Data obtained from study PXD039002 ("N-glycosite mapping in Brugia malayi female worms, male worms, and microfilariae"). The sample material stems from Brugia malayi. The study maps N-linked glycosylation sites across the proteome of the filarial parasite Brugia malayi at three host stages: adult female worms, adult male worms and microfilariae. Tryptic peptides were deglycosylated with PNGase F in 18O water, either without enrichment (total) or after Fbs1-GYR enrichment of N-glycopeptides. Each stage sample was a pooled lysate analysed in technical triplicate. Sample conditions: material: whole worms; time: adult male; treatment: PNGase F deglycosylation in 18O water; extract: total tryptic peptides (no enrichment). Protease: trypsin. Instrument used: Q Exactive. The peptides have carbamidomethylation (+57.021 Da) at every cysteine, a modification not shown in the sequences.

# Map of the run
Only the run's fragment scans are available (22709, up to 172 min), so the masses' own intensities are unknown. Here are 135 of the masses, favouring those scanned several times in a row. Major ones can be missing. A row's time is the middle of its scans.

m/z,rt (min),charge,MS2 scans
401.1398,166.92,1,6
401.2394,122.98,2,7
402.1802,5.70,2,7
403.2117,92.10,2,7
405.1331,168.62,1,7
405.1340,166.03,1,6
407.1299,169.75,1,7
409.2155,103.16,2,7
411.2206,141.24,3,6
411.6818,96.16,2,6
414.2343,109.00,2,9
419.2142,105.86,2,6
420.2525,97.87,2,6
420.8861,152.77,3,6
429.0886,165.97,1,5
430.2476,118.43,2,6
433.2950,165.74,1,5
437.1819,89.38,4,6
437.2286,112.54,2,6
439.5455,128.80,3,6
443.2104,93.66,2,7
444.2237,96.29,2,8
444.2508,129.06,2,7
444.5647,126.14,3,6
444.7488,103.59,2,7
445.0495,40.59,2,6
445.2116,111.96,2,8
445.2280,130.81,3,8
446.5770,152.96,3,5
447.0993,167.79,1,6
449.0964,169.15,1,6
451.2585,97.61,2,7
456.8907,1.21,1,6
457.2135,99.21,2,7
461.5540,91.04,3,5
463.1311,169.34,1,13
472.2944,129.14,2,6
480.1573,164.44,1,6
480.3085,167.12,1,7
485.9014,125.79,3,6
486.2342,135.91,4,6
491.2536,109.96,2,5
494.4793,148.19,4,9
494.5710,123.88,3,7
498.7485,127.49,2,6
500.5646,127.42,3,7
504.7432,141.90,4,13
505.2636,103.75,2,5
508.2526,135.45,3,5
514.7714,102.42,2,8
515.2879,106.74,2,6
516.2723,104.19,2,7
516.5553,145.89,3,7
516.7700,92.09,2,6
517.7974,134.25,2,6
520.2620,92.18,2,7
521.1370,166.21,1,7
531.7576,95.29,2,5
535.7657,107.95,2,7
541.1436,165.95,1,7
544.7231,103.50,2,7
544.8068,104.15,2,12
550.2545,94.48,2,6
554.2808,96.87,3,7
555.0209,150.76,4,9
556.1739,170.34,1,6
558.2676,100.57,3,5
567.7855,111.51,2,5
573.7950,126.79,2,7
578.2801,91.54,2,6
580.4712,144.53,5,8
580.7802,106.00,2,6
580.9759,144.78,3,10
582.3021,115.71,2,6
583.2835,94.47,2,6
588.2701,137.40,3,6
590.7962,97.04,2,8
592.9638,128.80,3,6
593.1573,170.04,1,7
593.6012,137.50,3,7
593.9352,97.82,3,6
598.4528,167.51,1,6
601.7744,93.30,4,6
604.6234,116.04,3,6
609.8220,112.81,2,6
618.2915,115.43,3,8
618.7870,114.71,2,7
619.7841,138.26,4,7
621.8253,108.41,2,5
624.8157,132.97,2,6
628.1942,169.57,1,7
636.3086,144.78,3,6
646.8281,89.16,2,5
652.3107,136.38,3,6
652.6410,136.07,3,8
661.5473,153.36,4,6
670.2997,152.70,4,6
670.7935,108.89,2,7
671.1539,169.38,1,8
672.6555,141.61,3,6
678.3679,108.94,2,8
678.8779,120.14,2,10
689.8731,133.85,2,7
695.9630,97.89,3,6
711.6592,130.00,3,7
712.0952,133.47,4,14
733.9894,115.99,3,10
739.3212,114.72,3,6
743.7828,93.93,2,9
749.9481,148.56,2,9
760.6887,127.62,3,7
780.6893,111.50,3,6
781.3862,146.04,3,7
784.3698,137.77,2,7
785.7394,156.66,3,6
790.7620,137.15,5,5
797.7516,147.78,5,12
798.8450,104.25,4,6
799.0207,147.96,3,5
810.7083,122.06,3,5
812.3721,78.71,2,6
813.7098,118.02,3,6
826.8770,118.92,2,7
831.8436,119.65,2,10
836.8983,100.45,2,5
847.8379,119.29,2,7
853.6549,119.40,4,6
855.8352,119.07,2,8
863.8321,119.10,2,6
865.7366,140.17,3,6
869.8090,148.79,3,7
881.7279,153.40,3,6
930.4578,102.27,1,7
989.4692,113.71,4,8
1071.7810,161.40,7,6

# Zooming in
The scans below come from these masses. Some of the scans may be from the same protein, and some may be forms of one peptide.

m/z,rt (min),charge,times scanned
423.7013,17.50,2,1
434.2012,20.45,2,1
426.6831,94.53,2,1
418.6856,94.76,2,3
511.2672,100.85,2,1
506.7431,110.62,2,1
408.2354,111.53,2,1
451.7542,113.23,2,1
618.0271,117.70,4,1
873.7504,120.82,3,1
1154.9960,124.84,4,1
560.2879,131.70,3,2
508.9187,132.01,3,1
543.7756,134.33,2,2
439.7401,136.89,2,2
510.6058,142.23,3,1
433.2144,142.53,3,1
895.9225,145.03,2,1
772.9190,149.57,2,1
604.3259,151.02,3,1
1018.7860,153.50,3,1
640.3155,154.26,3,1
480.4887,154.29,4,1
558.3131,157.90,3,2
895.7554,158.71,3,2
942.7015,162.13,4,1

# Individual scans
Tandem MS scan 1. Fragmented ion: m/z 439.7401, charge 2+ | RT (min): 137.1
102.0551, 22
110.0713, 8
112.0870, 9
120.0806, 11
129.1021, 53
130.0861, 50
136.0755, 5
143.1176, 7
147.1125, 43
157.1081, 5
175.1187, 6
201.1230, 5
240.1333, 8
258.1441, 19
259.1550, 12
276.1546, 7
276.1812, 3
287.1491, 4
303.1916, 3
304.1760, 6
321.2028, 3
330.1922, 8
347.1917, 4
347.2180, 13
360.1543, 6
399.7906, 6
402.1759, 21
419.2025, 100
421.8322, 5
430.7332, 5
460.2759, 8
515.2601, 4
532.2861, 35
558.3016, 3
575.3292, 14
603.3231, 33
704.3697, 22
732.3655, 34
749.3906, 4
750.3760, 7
Peak labels: 147.1125 y_1 +K | 276.1546 y_2 +E | 347.1917 y_3 +A | 460.2759 y_4 +I | 304.1760 b_2 +RF | 419.2025 b_3 +D | 532.2861 b_4 +I | 603.3231 b_5 +A | 732.3655 b_6 +E | 129.1021 y_1-18 | 130.0861 y_1-17 | 258.1441 y_2-18 | 287.1491 b_2-17 | 402.1759 b_3-17 | 515.2601 b_4-17 | 276.1812 a_2 | 575.3292 a_5 | 704.3697 a_6 | 430.7332 prec-18(2+) | 102.0551 immonium E | 112.0870 immonium R-17 | 120.0806 immonium F
First choice: RFDIAEK
Confidence: 99%

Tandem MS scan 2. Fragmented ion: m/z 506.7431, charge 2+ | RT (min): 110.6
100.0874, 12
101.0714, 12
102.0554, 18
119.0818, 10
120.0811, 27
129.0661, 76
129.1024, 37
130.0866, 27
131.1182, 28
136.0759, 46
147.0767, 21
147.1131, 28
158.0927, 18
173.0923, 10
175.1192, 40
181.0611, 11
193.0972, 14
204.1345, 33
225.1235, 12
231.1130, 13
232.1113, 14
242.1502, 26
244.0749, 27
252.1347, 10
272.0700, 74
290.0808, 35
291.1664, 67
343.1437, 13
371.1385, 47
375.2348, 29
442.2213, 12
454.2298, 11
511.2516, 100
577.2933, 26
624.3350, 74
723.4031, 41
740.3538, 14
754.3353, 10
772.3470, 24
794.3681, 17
Peak labels: 147.1131 y_1 +K | 204.1345 y_2 +G | 291.1664 y_3 +S | 454.2298 y_4 +Y | 511.2516 y_5 +G | 624.3350 y_6 +L | 723.4031 y_7 +V | 442.2213 y_8(2+) +C | 290.0808 b_2 +EC | 129.1024 y_1-18 | 130.0866 y_1-17 | 272.0700 b_2-18 | 371.1385 b_3-18 | 102.0554 a_1 | 136.0759 immonium Y
First choice: ECVLGYSGK
Confidence: 99%

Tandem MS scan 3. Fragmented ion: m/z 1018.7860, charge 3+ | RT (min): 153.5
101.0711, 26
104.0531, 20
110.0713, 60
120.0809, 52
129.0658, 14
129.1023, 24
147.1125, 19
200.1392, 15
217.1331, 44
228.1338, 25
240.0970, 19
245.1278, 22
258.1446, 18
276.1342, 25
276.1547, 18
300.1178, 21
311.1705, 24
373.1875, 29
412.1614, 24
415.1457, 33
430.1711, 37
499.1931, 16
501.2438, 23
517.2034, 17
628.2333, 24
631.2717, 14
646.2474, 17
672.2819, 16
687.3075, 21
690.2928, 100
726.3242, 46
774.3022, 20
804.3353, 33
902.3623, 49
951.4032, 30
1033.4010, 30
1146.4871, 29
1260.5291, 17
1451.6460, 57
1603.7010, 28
Peak labels: 147.1125 y_1 +K | 276.1547 y_2 +E | 690.2928 y_6 | 804.3353 y_7 +N | 951.4032 y_8 +F | 1451.6460 y_12 | 726.3242 y_12(2+) | 430.1711 b_3 +EYH | 517.2034 b_4 +S | 646.2474 b_5 +E | 774.3022 b_6 +Q | 902.3623 b_7 +Q | 1033.4010 b_8 +M | 1146.4871 b_9 +I | 1260.5291 b_10 +N | 687.3075 b_11(2+) +L | 1603.7010 b_13 +TE | 129.1023 y_1-18 | 258.1446 y_2-18 | 672.2819 y_6-18 | 412.1614 b_3-18 | 499.1931 b_4-18 | 628.2333 b_5-18 | 200.1392 internal IN-28 | 217.1331 internal PF-28 | 228.1338 internal IN | 245.1278 internal PF | 276.1342 internal FQ | 300.1178 internal PSD | 373.1875 internal QMI | 415.1457 internal PSDD | 501.2438 internal PFQQ | 101.0711 immonium Q | 104.0531 immonium M | 110.0713 immonium H | 120.0809 immonium F
First choice: EYHSEQQMINLTEPFQQFNPSDDEK
Confidence: 99%

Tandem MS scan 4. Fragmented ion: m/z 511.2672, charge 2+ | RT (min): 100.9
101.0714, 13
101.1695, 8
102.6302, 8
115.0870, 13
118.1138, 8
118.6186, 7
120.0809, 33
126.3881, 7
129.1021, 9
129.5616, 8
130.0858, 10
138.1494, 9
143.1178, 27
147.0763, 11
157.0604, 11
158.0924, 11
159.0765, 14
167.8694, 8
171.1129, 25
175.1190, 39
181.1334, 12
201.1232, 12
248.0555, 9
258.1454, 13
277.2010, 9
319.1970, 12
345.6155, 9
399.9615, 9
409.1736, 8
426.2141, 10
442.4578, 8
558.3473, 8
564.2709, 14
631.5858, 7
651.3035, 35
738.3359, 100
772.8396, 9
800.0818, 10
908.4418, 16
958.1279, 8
Peak labels: 175.1190 y_1 +R | 564.2709 y_5 | 651.3035 y_6 +S | 738.3359 y_7 +S | 426.2141 y_8(2+) +I | 908.4418 y_9 +G | 171.1129 b_2 +LG | 158.0924 y_1-17 | 143.1178 a_2 | 201.1232 internal IS | 258.1454 internal GIS | 101.0714 immonium Q
First choice: LGISSSSQSR
Confidence: 99%

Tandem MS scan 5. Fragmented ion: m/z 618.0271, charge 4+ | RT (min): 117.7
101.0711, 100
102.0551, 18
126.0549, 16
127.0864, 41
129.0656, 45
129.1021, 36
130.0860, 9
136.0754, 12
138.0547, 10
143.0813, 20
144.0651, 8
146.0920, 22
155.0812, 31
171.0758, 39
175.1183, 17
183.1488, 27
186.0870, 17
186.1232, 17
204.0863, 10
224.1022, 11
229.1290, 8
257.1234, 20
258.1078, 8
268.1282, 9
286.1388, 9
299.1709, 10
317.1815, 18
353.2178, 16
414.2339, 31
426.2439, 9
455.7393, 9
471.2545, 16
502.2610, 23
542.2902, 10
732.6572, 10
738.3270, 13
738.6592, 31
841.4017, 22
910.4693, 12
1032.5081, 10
Peak labels: no ion series assigned
First choice: no confident match

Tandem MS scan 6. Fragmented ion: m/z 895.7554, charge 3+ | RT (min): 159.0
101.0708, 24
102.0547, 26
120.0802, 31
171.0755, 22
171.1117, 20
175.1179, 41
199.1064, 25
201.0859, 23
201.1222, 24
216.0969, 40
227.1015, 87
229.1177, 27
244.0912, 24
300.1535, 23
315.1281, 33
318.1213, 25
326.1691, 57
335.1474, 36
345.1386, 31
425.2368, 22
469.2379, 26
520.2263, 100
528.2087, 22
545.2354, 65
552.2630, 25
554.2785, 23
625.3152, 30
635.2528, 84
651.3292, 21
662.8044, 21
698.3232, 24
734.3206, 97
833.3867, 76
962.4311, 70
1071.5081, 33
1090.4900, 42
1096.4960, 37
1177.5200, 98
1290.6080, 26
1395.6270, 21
Peak labels: 175.1179 y_1 +R | 335.1474 y_2 +C | 520.2263 y_4 +NA | 635.2528 y_5 +D | 734.3206 y_6 +V | 833.3867 y_7 +V | 962.4311 y_8 +E | 1090.4900 y_9 +Q | 1177.5200 y_10 +S | 1290.6080 y_11 +I | 171.1117 b_2 +VA | 300.1535 b_3 +E | 545.2354 b_5 +NM | 1096.4960 b_10 | 1395.6270 b_13 +VEA | 318.1213 y_2-17 | 528.2087 b_5-17 | 199.1064 internal PE-28 | 201.0859 internal AE | 201.1222 internal IS | 216.0969 internal SQ | 227.1015 internal PE | 229.1177 internal EV | 244.0912 internal EN | 315.1281 internal AEN | 326.1691 internal PEV | 345.1386 internal SQE | 425.2368 internal PEVV | 552.2630 internal PEPEV | 554.2785 internal PEVVE | 625.3152 internal PEVVEA | 651.3292 internal PEPEVV | 101.0708 immonium Q | 102.0547 immonium E
First choice: VAENMPEPEVVEAISQEVVDNACR
Confidence: 99%

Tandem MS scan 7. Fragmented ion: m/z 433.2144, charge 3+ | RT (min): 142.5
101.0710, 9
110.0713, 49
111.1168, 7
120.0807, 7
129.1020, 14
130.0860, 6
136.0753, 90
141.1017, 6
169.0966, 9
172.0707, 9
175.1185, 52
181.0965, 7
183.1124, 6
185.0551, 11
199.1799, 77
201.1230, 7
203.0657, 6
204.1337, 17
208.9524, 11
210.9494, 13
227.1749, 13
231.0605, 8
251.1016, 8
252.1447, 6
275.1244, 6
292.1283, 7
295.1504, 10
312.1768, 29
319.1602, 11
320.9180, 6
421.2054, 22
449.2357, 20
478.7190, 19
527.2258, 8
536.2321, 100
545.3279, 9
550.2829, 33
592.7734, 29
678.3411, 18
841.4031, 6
Peak labels: 175.1185 y_1 +R | 312.1768 y_2 +H | 449.2357 y_3 +H | 550.2829 y_4 +T | 678.3411 y_5 +Q | 841.4031 y_6 +Y | 421.2054 y_6(2+) | 478.7190 y_7(2+) +D | 536.2321 y_8(2+) +D | 592.7734 y_9(2+) +I | 227.1749 b_2 +LI | 295.1504 y_2-17 | 527.2258 y_8-18(2+) | 199.1799 a_2 | 203.0657 internal DD-28 | 231.0605 internal DD | 275.1244 internal HH | 292.1283 internal YQ | 101.0710 immonium Q | 110.0713 immonium H | 136.0753 immonium Y
First choice: LIDDYQTHHR
Confidence: 99%

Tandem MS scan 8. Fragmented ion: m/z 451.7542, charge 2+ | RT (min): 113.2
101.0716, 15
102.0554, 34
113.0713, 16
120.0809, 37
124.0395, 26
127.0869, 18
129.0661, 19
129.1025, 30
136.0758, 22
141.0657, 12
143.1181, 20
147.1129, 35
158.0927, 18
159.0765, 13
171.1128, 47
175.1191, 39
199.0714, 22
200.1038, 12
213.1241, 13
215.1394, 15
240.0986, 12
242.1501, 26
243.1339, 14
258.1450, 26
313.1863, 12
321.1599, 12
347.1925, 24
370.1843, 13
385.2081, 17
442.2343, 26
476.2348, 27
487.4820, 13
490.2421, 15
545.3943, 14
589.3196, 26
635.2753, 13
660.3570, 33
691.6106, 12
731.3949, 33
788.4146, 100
Peak labels: 147.1129 y_1 +K | 347.1925 y_3 +AE | 476.2348 y_4 +E | 589.3196 y_5 +L | 660.3570 y_6 +A | 731.3949 y_7 +A | 788.4146 y_8 +G | 171.1128 b_2 +LG | 242.1501 b_3 +A | 313.1863 b_4 +A | 129.1025 y_1-18 | 258.1450 y_2-18 | 143.1181 a_2 | 101.0716 internal GA-28 | 129.0661 internal GA | 200.1038 internal GAA | 215.1394 internal LE-28 | 243.1339 internal LE | 385.2081 internal AALE | 102.0554 immonium E
First choice: LGAALEAEK selected as M+1
Confidence: 99%

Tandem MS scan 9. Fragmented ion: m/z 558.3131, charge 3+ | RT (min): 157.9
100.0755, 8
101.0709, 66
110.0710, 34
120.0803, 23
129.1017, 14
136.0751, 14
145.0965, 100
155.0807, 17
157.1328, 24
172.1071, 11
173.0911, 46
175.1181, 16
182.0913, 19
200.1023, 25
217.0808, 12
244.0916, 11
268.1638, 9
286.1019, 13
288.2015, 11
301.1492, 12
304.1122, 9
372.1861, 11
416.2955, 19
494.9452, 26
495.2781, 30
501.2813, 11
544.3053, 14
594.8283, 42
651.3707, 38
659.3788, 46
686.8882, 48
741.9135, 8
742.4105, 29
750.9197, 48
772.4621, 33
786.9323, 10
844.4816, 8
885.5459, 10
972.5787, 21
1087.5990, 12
Peak labels: 416.2955 y_3 +LRK | 659.3788 y_5 +NE | 772.4621 y_6 +I | 885.5459 y_7 +L | 972.5787 y_8 +S | 1087.5990 y_9 +D | 544.3053 y_9(2+) | 594.8283 y_10(2+) +T | 651.3707 y_11(2+) +I | 686.8882 y_12(2+) +A | 750.9197 y_13(2+) +Q | 173.0911 b_2 +TA | 301.1492 b_3 +Q | 372.1861 b_4 +A | 129.1017 y_1-18 | 741.9135 y_13-18(2+) | 742.4105 y_13-17(2+) | 155.0807 b_2-18 | 145.0965 a_2 | 172.1071 internal AQ-28 | 200.1023 internal AQ | 217.0808 internal TD | 244.0916 internal NE | 286.1019 internal TDS-18 | 304.1122 internal TDS | 101.0709 immonium Q
First choice: TAQAITDSLINELRK
Confidence: 99%

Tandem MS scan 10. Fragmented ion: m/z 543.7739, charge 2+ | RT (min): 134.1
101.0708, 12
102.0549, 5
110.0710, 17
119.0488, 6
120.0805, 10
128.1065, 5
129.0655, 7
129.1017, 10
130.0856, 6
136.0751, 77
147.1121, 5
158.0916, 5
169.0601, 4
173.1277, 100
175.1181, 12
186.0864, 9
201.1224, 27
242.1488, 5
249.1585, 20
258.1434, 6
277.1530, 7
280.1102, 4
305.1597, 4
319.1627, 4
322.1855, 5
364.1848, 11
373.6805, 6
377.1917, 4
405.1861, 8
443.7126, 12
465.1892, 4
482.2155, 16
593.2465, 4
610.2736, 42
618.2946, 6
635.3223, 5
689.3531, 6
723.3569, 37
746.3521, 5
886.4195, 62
Peak labels: 175.1181 y_1 +R | 322.1855 y_2 +F | 482.2155 y_3 +C | 610.2736 y_4 +Q | 723.3569 y_5 +L | 886.4195 y_6 +Y | 443.7126 y_6(2+) | 201.1224 b_2 +SI | 364.1848 b_3 +Y | 158.0916 y_1-17 | 305.1597 y_2-17 | 465.1892 y_3-17 | 593.2465 y_4-17 | 173.1277 a_2 | 242.1488 internal LQ | 249.1585 internal IY-28 | 277.1530 internal IY | 101.0708 immonium Q | 120.0805 immonium F | 136.0751 immonium Y
First choice: SIYLQCFR
Confidence: 99%

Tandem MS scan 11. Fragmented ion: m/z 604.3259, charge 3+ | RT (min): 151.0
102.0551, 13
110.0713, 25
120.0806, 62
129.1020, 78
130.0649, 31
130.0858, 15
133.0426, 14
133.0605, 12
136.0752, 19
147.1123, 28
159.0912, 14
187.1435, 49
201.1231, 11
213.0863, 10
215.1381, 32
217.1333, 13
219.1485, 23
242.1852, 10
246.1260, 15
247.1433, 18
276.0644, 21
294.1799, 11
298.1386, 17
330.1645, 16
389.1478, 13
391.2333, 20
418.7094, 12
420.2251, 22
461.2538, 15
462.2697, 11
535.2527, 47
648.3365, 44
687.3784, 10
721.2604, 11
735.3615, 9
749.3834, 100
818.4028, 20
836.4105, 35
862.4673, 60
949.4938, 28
Peak labels: 147.1123 y_1 +K | 420.2251 y_3 +CI | 535.2527 y_4 +D | 648.3365 y_5 +I | 749.3834 y_6 +T | 862.4673 y_7 +I | 242.1852 b_2 +IK | 735.3615 b_6 | 836.4105 b_7 +T | 418.7094 b_7(2+) | 949.4938 b_8 +L | 129.1020 y_1-18 | 130.0858 y_1-17 | 818.4028 b_7-18 | 187.1435 internal TL-28 | 215.1381 internal TL | 276.0644 internal DC | 330.1645 internal TID | 389.1478 internal IDC | 133.0426 immonium C(cam) | 136.0752 immonium Y
First choice: IKYDTNTLITIDCIK
Confidence: 99%

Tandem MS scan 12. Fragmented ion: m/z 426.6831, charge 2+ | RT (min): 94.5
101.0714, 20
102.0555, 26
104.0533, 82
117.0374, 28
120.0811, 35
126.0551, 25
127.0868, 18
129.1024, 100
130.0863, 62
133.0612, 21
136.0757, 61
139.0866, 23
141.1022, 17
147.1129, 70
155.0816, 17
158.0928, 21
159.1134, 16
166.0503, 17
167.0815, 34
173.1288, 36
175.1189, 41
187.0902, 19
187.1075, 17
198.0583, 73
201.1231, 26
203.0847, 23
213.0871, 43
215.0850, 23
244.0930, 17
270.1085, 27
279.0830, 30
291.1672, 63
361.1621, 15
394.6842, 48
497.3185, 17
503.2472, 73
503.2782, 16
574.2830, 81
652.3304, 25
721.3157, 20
Peak labels: 147.1129 y_1 +K | 291.1672 y_3 +GS | 503.2472 y_5 +PD | 574.2830 y_6 +A | 721.3157 y_7 +M[+15.9949] | 361.1621 y_7(2+) | 279.0830 b_2 +MM[+15.9949] | 129.1024 y_1-18 | 130.0863 y_1-17 | 215.0850 b_2-64 | 394.6842 prec-64(2+) | 270.1085 internal PDG | 104.0533 immonium M
First choice: MM[+15.9949]APDGSK
Confidence: 95%

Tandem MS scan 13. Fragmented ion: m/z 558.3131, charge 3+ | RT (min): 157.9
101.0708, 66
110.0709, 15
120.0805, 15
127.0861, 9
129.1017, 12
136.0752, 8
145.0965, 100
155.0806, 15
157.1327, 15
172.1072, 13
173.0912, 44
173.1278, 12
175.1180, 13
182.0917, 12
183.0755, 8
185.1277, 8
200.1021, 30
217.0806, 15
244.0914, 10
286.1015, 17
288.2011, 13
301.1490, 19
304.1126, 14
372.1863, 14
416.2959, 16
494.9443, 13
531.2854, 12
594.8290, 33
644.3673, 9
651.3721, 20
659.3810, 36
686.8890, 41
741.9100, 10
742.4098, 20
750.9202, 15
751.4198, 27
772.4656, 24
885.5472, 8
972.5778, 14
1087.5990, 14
Same precursor as scan 9 and at about the same time. Recurring here: scan 9's y_6, y_7, y_8, y_9, y_10(2+), y_11(2+), y_12(2+) and y_13(2+).
Peak labels: 416.2959 y_3 +LRK | 659.3810 y_5 +NE | 772.4656 y_6 +I | 885.5472 y_7 +L | 972.5778 y_8 +S | 1087.5990 y_9 +D | 594.8290 y_10(2+) +T | 651.3721 y_11(2+) +I | 686.8890 y_12(2+) +A | 750.9202 y_13(2+) +Q | 173.0912 b_2 +TA | 301.1490 b_3 +Q | 372.1863 b_4 +A | 129.1017 y_1-18 | 741.9100 y_13-18(2+) | 742.4098 y_13-17(2+) | 155.0806 b_2-18 | 145.0965 a_2 | 157.1327 internal AI-28 | 172.1072 internal AQ-28 | 185.1277 internal AI | 200.1021 internal AQ | 217.0806 internal TD | 244.0914 internal NE | 286.1015 internal TDS-18 | 304.1126 internal TDS | 101.0708 immonium Q | 751.4198 y_13(2+)+i
First choice: TAQAITDSLINELRK
Confidence: 99%

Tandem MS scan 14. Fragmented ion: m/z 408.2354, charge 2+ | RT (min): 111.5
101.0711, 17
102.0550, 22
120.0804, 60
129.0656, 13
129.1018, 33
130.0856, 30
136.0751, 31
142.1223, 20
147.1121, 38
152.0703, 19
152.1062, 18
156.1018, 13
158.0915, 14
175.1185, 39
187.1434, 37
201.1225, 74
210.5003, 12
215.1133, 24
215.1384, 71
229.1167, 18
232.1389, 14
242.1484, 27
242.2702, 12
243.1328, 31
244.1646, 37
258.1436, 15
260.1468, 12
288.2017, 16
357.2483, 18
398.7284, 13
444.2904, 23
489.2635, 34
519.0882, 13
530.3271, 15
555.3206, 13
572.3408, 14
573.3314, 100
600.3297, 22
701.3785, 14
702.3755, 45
Peak labels: 175.1185 y_1 +R | 232.1389 y_2 +G | 444.2904 y_4 +VI | 573.3314 y_5 +E | 702.3755 y_6 +E | 243.1328 b_2 +IE | 158.0915 y_1-17 | 215.1133 y_2-17 | 555.3206 y_5-18 | 215.1384 a_2 | 102.0550 immonium E
First choice: IEEVIGR
Confidence: 95%

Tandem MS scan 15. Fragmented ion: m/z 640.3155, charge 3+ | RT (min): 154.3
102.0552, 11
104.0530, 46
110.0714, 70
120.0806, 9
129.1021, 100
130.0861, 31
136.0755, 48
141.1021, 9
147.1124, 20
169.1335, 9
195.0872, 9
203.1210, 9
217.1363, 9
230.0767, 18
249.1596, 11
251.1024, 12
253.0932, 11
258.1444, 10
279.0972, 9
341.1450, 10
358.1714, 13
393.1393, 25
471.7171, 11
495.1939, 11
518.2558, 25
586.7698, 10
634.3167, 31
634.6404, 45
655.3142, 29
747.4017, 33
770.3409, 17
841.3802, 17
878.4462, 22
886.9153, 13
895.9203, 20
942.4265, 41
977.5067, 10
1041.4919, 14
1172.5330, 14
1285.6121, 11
Peak labels: 147.1124 y_1 +K | 518.2558 y_5 | 655.3142 y_6 +H | 770.3409 y_7 +D | 841.3802 y_8 +A | 942.4265 y_9 +T | 471.7171 y_9(2+) | 1041.4919 y_10 +V | 1172.5330 y_11 +M | 586.7698 y_11(2+) | 1285.6121 y_12 +L | 895.9203 y_16(2+) | 358.1714 b_3 +KND | 634.3167 b_5 +YI | 747.4017 b_6 +L | 878.4462 b_7 +M | 977.5067 b_8 +V | 886.9153 b_16(2+) | 129.1021 y_1-18 | 130.0861 y_1-17 | 258.1444 y_2-18 | 341.1450 b_3-17 | 634.6404 prec-17(3+) | 195.0872 internal HG | 230.0767 internal ND | 251.1024 internal DY-28 | 253.0932 internal DH | 279.0972 internal DY | 393.1393 internal NDY | 102.0552 immonium E | 104.0530 immonium M | 110.0714 immonium H | 136.0755 immonium Y
First choice: KNDYILMVTADHGNAEK
Confidence: 99%

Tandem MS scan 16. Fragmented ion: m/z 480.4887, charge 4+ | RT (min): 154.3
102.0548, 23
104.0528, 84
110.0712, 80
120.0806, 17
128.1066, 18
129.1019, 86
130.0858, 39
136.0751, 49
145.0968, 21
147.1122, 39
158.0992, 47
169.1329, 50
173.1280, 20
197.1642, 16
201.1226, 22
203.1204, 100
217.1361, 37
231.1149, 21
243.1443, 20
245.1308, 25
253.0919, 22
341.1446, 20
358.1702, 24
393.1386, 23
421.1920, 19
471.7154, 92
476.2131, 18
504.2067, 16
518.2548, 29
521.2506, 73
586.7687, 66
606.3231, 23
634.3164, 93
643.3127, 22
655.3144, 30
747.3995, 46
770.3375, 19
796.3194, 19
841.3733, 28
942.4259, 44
The same neutral mass as scan 15, at another charge and at about the same time. Shared peaks include that scan's y_1, y_5, y_6, y_7, y_8, y_9, y_9(2+) and y_11(2+).
Peak labels: 147.1122 y_1 +K | 518.2548 y_5 | 655.3144 y_6 +H | 770.3375 y_7 +D | 841.3733 y_8 +A | 421.1920 y_8(2+) | 942.4259 y_9 +T | 471.7154 y_9(2+) | 521.2506 y_10(2+) +V | 586.7687 y_11(2+) +M | 643.3127 y_12(2+) +L | 243.1443 b_2 +KN | 358.1702 b_3 +D | 634.3164 b_5 +YI | 747.3995 b_6 +L | 129.1019 y_1-18 | 130.0858 y_1-17 | 341.1446 b_3-17 | 504.2067 b_4-17 | 606.3231 a_5 | 173.1280 internal VT-28 | 201.1226 internal VT | 203.1204 internal MV-28 | 217.1361 internal LM-28 | 231.1149 internal MV | 245.1308 internal LM | 253.0919 internal DH | 393.1386 internal NDY | 102.0548 immonium E | 104.0528 immonium M | 110.0712 immonium H | 136.0751 immonium Y
First choice: KNDYILMVTADHGNAEK
Confidence: 99%

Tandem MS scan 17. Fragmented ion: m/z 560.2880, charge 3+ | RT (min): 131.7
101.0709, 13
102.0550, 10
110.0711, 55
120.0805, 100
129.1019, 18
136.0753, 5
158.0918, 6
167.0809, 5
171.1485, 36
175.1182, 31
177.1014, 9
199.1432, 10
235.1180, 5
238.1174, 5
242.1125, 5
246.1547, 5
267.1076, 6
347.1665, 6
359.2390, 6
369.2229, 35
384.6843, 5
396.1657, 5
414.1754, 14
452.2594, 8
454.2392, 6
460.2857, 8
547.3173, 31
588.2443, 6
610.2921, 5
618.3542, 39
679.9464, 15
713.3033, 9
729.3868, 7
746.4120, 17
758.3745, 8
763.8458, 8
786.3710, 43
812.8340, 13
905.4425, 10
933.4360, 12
Peak labels: 175.1182 y_1 +R | 246.1547 y_2 +A | 359.2390 y_3 +I | 460.2857 y_4 +T | 547.3173 y_5 +S | 618.3542 y_6 +A | 746.4120 y_7 +Q | 454.2392 b_4 | 786.3710 b_8 | 933.4360 b_9 +F | 610.2921 b_12(2+) +QAS | 158.0918 y_1-17 | 729.3868 y_7-17 | 384.6843 b_8-18(2+) | 758.3745 a_8 | 905.4425 a_9 | 101.0709 immonium Q | 102.0550 immonium E | 120.0805 immonium F
First choice: RPAESSTGFQASTIAR
Confidence: 99%

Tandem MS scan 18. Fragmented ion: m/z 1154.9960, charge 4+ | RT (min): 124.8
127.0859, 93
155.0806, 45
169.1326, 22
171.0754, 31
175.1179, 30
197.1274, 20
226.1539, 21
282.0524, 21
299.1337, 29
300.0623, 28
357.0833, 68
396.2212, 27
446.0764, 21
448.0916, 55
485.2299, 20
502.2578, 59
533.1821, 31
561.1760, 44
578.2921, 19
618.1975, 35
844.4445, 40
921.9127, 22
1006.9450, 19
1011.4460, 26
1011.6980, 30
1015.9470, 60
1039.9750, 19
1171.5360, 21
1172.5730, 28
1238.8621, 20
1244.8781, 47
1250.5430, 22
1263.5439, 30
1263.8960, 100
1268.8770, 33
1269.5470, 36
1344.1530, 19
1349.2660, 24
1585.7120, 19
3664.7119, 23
Peak labels: no ion series assigned
First choice: unknown

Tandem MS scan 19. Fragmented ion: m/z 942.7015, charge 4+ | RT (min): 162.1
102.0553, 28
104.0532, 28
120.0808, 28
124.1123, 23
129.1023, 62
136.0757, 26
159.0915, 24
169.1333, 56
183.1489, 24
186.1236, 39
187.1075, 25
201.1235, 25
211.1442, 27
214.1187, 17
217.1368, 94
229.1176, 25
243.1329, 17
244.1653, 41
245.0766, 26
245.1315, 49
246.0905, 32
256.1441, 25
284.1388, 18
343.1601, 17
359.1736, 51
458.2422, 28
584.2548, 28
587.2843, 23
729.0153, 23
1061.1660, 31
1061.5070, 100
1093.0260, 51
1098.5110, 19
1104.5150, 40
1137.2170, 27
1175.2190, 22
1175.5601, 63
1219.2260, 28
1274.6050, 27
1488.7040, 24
Peak labels: 244.1653 y_2 +PK | 1274.6050 y_11 | 1488.7040 y_13 +DV | 1093.0260 y_19(2+) | 729.0153 y_19(3+) | 1061.1660 y_28(3+) | 1137.2170 y_30(3+) +VE | 1175.2190 y_31(3+) +N | 245.1315 b_2 +IM | 359.1736 b_3 +N | 458.2422 b_4 +V | 587.2843 b_5 +E | 129.1023 y_1-18 | 217.1368 a_2 | 183.1489 internal LP-28 | 186.1236 internal GK | 187.1075 internal VS | 201.1235 internal VE-28 | 211.1442 internal LP | 214.1187 internal NV | 229.1176 internal VE | 243.1329 internal EL | 245.0766 internal ED | 246.0905 internal MN | 256.1441 internal PW-28 | 284.1388 internal PW | 343.1601 internal NVE | 584.2548 internal PLEED | 102.0553 immonium E | 104.0532 immonium M | 159.0915 immonium W | 1061.5070 y_28(3+)+i | 1175.5601 y_31(3+)+i
First choice: IMNVEPWNGKDGELPLEEDIDVSDVDLDEEKPK
Confidence: 90%

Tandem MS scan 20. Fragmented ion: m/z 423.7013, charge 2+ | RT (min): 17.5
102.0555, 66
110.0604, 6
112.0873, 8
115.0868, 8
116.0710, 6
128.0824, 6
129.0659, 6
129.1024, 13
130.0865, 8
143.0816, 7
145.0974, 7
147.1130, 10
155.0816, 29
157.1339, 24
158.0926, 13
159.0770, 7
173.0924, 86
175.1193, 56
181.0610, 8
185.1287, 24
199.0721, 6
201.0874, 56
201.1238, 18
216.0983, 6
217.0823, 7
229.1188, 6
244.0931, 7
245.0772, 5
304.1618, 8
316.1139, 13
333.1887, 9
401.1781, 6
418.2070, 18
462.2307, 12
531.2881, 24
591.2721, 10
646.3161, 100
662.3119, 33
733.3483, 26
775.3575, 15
Peak labels: 175.1193 y_1 +R | 304.1618 y_2 +E | 418.2070 y_3 +N | 531.2881 y_4 +L | 646.3161 y_5 +D | 775.3575 y_6 +E | 201.0874 b_2 +AE | 316.1139 b_3 +D | 158.0926 y_1-17 | 401.1781 y_3-17 | 173.0924 a_2 | 201.1238 internal DL-28 | 216.0983 internal NE-28 | 217.0823 internal ED-28 | 229.1188 internal DL | 244.0931 internal NE | 245.0772 internal ED | 102.0555 immonium E | 112.0873 immonium R-17
First choice: AEDLNER
Confidence: 99%

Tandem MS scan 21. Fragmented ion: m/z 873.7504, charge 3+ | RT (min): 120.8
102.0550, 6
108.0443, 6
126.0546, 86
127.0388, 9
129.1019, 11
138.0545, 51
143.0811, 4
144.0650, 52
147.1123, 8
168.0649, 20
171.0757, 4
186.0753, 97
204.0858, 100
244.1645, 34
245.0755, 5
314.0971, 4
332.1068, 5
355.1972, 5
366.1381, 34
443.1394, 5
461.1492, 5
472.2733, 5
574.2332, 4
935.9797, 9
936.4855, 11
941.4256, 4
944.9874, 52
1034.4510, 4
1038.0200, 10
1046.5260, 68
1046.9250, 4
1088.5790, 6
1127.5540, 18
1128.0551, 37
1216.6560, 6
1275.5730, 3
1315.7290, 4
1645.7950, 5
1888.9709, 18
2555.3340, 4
Peak labels: 147.1123 y_1 +K | 244.1645 y_2 +P | 472.2733 y_4 +VE | 1088.5790 y_10 | 1315.7290 y_12 +VK | 332.1068 b_3 +ESD | 461.1492 b_4 +E | 574.2332 b_5 +L | 1645.7950 b_15 | 129.1019 y_1-18 | 355.1972 y_3-18 | 314.0971 b_3-18 | 443.1394 b_4-18 | 102.0550 a_1 | 138.0545 ox HexNAc fragment | 144.0650 ox HexNAc fragment | 168.0649 ox HexNAc-2H2O | 186.0753 ox HexNAc-H2O | 204.0858 ox HexNAc | 366.1381 ox HexHexNAc | 944.9874 Y0(2+) | 1046.5260 Y1(2+) | 1888.9709 Y0 | 245.0755 internal DE
First choice: ESDELVKTTLVSDVEPK + O-linked sugar of composition HexNAc2Hex2 (+730.264 Da) (site open)
Confidence: 90%

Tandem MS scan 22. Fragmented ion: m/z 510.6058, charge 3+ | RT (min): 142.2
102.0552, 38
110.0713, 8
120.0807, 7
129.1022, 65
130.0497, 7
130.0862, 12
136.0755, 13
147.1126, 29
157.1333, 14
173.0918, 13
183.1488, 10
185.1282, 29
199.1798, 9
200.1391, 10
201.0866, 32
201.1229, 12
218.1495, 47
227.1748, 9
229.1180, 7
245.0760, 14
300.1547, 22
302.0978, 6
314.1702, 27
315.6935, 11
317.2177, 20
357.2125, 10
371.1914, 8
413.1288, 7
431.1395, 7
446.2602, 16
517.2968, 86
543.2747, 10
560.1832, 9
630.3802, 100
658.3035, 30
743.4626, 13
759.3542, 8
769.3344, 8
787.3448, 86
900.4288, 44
Peak labels: 147.1126 y_1 +K | 218.1495 y_2 +A | 317.2177 y_3 +V | 446.2602 y_4 +E | 517.2968 y_5 +A | 630.3802 y_6 +I | 315.6935 y_6(2+) | 743.4626 y_7 +I | 357.2125 b_3 +KVE | 543.2747 b_5 +GE | 658.3035 b_6 +D | 787.3448 b_7 +E | 900.4288 b_8 +I | 129.1022 y_1-18 | 130.0862 y_1-17 | 200.1391 y_2-18 | 201.1229 y_2-17 | 769.3344 b_7-18 | 759.3542 a_7 | 157.1333 internal IA-28 | 173.0918 internal AE-28 | 185.1282 internal IA | 199.1798 internal II-28 | 201.0866 internal AE | 227.1748 internal II | 229.1180 internal VE | 245.0760 internal ED | 300.1547 internal AEV | 302.0978 internal GED | 314.1702 internal IAE | 371.1914 internal AEVA | 431.1395 internal EGED | 102.0552 immonium E
First choice: KVEGEDEIIAEVAK
Confidence: 99%

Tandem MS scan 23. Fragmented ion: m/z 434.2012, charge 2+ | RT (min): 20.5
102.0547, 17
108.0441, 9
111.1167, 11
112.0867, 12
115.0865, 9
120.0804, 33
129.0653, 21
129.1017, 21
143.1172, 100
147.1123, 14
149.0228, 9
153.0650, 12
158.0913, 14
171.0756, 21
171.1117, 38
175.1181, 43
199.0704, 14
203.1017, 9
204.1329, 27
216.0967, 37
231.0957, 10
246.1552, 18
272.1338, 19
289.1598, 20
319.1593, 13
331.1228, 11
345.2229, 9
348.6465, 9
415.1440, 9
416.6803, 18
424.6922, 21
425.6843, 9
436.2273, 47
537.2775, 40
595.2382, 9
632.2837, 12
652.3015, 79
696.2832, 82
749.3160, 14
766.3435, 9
Peak labels: 175.1181 y_1 +R | 289.1598 y_2 +N | 436.2273 y_3 +F | 537.2775 y_4 +T | 652.3015 y_5 +D | 766.3435 y_6 +N | 216.0967 b_2 +TN | 331.1228 b_3 +D | 158.0913 y_1-17 | 272.1338 y_2-17 | 749.3160 y_6-17 | 199.0704 b_2-17 | 415.1440 b_4-17 | 425.6843 prec-17(2+) | 112.0867 immonium R-17 | 120.0804 immonium F
First choice: TNDTFNR
Confidence: 99%

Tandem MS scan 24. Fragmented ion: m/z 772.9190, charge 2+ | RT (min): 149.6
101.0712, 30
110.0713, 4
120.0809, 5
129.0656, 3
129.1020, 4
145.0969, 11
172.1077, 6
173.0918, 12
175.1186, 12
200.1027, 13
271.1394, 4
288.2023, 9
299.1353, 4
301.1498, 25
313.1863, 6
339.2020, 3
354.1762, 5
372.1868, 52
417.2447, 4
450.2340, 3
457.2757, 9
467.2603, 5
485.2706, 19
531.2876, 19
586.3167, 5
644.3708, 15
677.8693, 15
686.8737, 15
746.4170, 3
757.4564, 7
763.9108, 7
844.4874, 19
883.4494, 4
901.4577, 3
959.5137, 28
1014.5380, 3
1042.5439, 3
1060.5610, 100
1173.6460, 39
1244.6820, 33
Relative to scan 9, this peptide measures about 128.09 Da lighter. Recurring here: scan 9's b_2, b_3 and b_4. Shifted by that mass: that scan's y_3 to 288.2023 (y_2 here), y_5 to 531.2876 (y_4 here), y_6 to 644.3708 (y_5 here), y_7 to 757.4564 (y_6 here), y_8 to 844.4874 (y_7 here).
Peak labels: 175.1186 y_1 +R | 288.2023 y_2 +L | 417.2447 y_3 +E | 531.2876 y_4 +N | 644.3708 y_5 +I | 757.4564 y_6 +L | 844.4874 y_7 +S | 959.5137 y_8 +D | 1060.5610 y_9 +T | 1173.6460 y_10 +I | 1244.6820 y_11 +A | 686.8737 y_12(2+) +Q | 173.0918 b_2 +TA | 301.1498 b_3 +Q | 372.1868 b_4 +A | 485.2706 b_5 +I | 586.3167 b_6 +T | 901.4577 b_9 +DSL | 1014.5380 b_10 +I | 1042.5439 y_9-18 | 677.8693 y_12-18(2+) | 354.1762 b_4-18 | 467.2603 b_5-18 | 883.4494 b_9-18 | 145.0969 a_2 | 457.2757 a_5 | 763.9108 prec-18(2+) | 172.1077 internal AQ-28 | 200.1027 internal AQ | 271.1394 internal AQA | 313.1863 internal QAI | 101.0712 immonium Q
First choice: TAQAITDSLINELR
Confidence: 99%

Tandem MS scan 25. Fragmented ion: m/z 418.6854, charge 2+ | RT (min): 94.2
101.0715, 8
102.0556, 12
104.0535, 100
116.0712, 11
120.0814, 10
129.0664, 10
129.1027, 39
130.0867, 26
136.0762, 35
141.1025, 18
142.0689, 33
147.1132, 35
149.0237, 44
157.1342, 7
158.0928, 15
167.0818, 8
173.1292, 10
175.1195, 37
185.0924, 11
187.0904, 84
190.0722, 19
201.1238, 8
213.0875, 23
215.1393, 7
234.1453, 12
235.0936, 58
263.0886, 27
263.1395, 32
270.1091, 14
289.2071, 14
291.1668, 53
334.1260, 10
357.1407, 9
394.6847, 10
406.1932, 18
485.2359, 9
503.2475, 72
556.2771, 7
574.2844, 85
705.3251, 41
Compared with scan 12, this peptide measures about 16.00 Da lighter. The peaks in common include scan 12's y_1, y_3, y_5 and y_6. Shifted by that mass: that scan's b_2 to 263.0886, y_7 to 705.3251.
Peak labels: 147.1132 y_1 +K | 234.1453 y_2 +S | 291.1668 y_3 +G | 406.1932 y_4 +D | 503.2475 y_5 +P | 574.2844 y_6 +A | 705.3251 y_7 +M | 263.0886 b_2 +MM | 334.1260 b_3 +A | 129.1027 y_1-18 | 130.0867 y_1-17 | 485.2359 y_5-18 | 556.2771 y_6-18 | 235.0936 a_2 | 185.0924 internal PD-28 | 213.0875 internal PD | 270.1091 internal PDG | 357.1407 internal PDGS | 104.0535 immonium M
First choice: MMAPDGSK
Confidence: 99%

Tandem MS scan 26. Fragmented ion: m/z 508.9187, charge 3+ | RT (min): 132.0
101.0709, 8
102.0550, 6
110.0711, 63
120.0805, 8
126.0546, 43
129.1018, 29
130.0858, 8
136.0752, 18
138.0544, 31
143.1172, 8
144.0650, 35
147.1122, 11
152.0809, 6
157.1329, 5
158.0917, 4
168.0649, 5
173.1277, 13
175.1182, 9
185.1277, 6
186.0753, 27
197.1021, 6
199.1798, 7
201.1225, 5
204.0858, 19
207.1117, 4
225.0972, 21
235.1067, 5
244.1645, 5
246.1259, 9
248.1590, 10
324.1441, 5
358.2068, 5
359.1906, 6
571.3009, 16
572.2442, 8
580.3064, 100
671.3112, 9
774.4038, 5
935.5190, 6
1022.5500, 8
Peak labels: 147.1122 y_1 +K | 248.1590 y_2 +T | 935.5190 y_8 | 1022.5500 y_9 +S | 225.0972 b_2 +HS | 572.2442 b_5 +FEA | 671.3112 b_6 +V | 129.1018 y_1-18 | 130.0858 y_1-17 | 358.2068 y_3-18 | 359.1906 y_3-17 | 197.1021 a_2 | 138.0544 ox HexNAc fragment | 144.0650 ox HexNAc fragment | 168.0649 ox HexNAc-2H2O | 186.0753 ox HexNAc-H2O | 204.0858 ox HexNAc | 580.3064 Y0(2+) | 207.1117 internal SF-28 | 235.1067 internal SF | 101.0709 immonium Q | 102.0550 immonium E | 110.0711 immonium H | 120.0805 immonium F
First choice: HSFEAVIQTK plus O-linked sugar of composition HexNAc1Hex1 (+365.132 Da), site not determined
Confidence: 90%

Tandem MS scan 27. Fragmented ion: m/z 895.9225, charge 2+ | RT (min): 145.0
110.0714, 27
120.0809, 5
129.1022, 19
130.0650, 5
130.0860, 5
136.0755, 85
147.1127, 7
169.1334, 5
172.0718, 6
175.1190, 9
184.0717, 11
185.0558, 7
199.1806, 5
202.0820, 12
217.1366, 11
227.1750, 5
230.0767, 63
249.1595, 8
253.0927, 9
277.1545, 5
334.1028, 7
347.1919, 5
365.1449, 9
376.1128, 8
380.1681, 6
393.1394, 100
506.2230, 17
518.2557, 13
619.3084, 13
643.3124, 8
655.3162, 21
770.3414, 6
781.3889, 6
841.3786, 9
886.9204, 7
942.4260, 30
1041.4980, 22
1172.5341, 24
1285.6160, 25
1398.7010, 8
Relative to scan 15, this peptide measures about 128.09 Da lighter. Shared peaks include that scan's y_5, y_6, y_7, y_8, y_9, y_10, y_11 and y_12. Moved by the same mass: that scan's b_3 to 230.0767 (b_2 here), b_5 to 506.2230 (b_4 here), b_6 to 619.3084 (b_5 here).
Peak labels: 147.1127 y_1 +K | 347.1919 y_3 +AE | 518.2557 y_5 +GN | 655.3162 y_6 +H | 770.3414 y_7 +D | 841.3786 y_8 +A | 942.4260 y_9 +T | 1041.4980 y_10 +V | 1172.5341 y_11 +M | 1285.6160 y_12 +L | 643.3124 y_12(2+) | 1398.7010 y_13 +I | 781.3889 y_14(2+) +Y | 230.0767 b_2 +ND | 393.1394 b_3 +Y | 506.2230 b_4 +I | 619.3084 b_5 +L | 129.1022 y_1-18 | 130.0860 y_1-17 | 376.1128 b_3-17 | 202.0820 a_2 | 365.1449 a_3 | 886.9204 prec-18(2+) | 172.0718 internal GN | 199.1806 internal IL-28 | 227.1750 internal IL | 249.1595 internal YI-28 | 253.0927 internal DH | 277.1545 internal YI | 380.1681 internal HGNA | 110.0714 immonium H | 136.0755 immonium Y
First choice: NDYILMVTADHGNAEK
Confidence: 99%

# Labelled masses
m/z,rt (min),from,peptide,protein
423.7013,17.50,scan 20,AEDLNER,bma-tmed-12
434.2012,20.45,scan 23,TNDTFNR,Bm7991 (A0A4E9EPM0)
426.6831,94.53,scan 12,MM[+15.9949]APDGSK,ipgm-1
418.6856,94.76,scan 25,MMAPDGSK,ipgm-1
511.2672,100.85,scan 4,LGISSSSQSR,bma-pdi-6
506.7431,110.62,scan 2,ECVLGYSGK,Bma-srap-1
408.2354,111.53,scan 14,IEEVIGR,Bma-srap-1
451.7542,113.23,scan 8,LGAALEAEK selected as M+1,Bma-srap-1
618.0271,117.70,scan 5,no label,-
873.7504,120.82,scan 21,"ESDELVKTTLVSDVEPK and O-linked sugar of composition HexNAc2Hex2 (+730.264 Da), position not fixed by the fragments",Bma-srap-1
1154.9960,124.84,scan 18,no label,-
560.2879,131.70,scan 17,RPAESSTGFQASTIAR,Bma-srap-1
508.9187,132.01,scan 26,"HSFEAVIQTK plus O-linked sugar of composition HexNAc1Hex1 (+365.132 Da), site not determined",Bma-srap-1
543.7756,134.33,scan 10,SIYLQCFR,Bma-srap-1
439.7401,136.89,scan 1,RFDIAEK,Bma-srap-1
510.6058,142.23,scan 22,KVEGEDEIIAEVAK,Bma-srap-1
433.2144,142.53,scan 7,LIDDYQTHHR,bma-tmed-12
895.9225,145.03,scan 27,NDYILMVTADHGNAEK,ipgm-1
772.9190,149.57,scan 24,TAQAITDSLINELR,bma-pdi-6
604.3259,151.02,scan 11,IKYDTNTLITIDCIK,Bma-srap-1
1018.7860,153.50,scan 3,EYHSEQQMINLTEPFQQFNPSDDEK,Bm7991 (A0A4E9EPM0)
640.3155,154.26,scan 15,KNDYILMVTADHGNAEK,ipgm-1
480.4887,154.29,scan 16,KNDYILMVTADHGNAEK,ipgm-1
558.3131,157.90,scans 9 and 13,TAQAITDSLINELRK,bma-pdi-6
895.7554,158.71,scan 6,VAENMPEPEVVEAISQEVVDNACR,bma-pdi-6
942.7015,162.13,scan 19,IMNVEPWNGKDGELPLEEDIDVSDVDLDEEKPK,bma-pdi-6

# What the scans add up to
- Scans 1, 2, 8, 10, 11, 14, 17, 21, 22 and 26: 10 peptides of BMA-SRAP-1 (Bma-srap-1, A0A4E9FCR9). These scans cover residues 106-120, 419-425, 441-448, 477-503, 859-874, 899-907, 968-976, 1636-1649 and 1686-1692 of its 1928 residues.
- Scans 3 and 23: 2 peptides of Bm7991 (Bm7991, A0A4E9EPM0). These scans cover residues 132-156 and 166-172 of its 430 residues.
- Scans 4, 6, 9, 13, 19 and 24: 5 peptides of Protein disulfide-isomerase A6 homolog (bma-pdi-6, A0A0H5S7C9). These scans cover residues 115-129, 135-144, 262-285 and 399-431 of its 435 residues.
- Scans 7 and 20: 2 peptides of Bm4518 (bma-tmed-12, A0A0K0JF10). These scans cover residues 147-156 and 166-172 of its 206 residues.
- Scans 12, 15, 16, 25 and 27: 3 peptides of 2,3-bisphosphoglycerate-independent phosphoglycerate mutase (ipgm-1, Q4VWF8). These scans cover residues 432-456 of its 515 residues.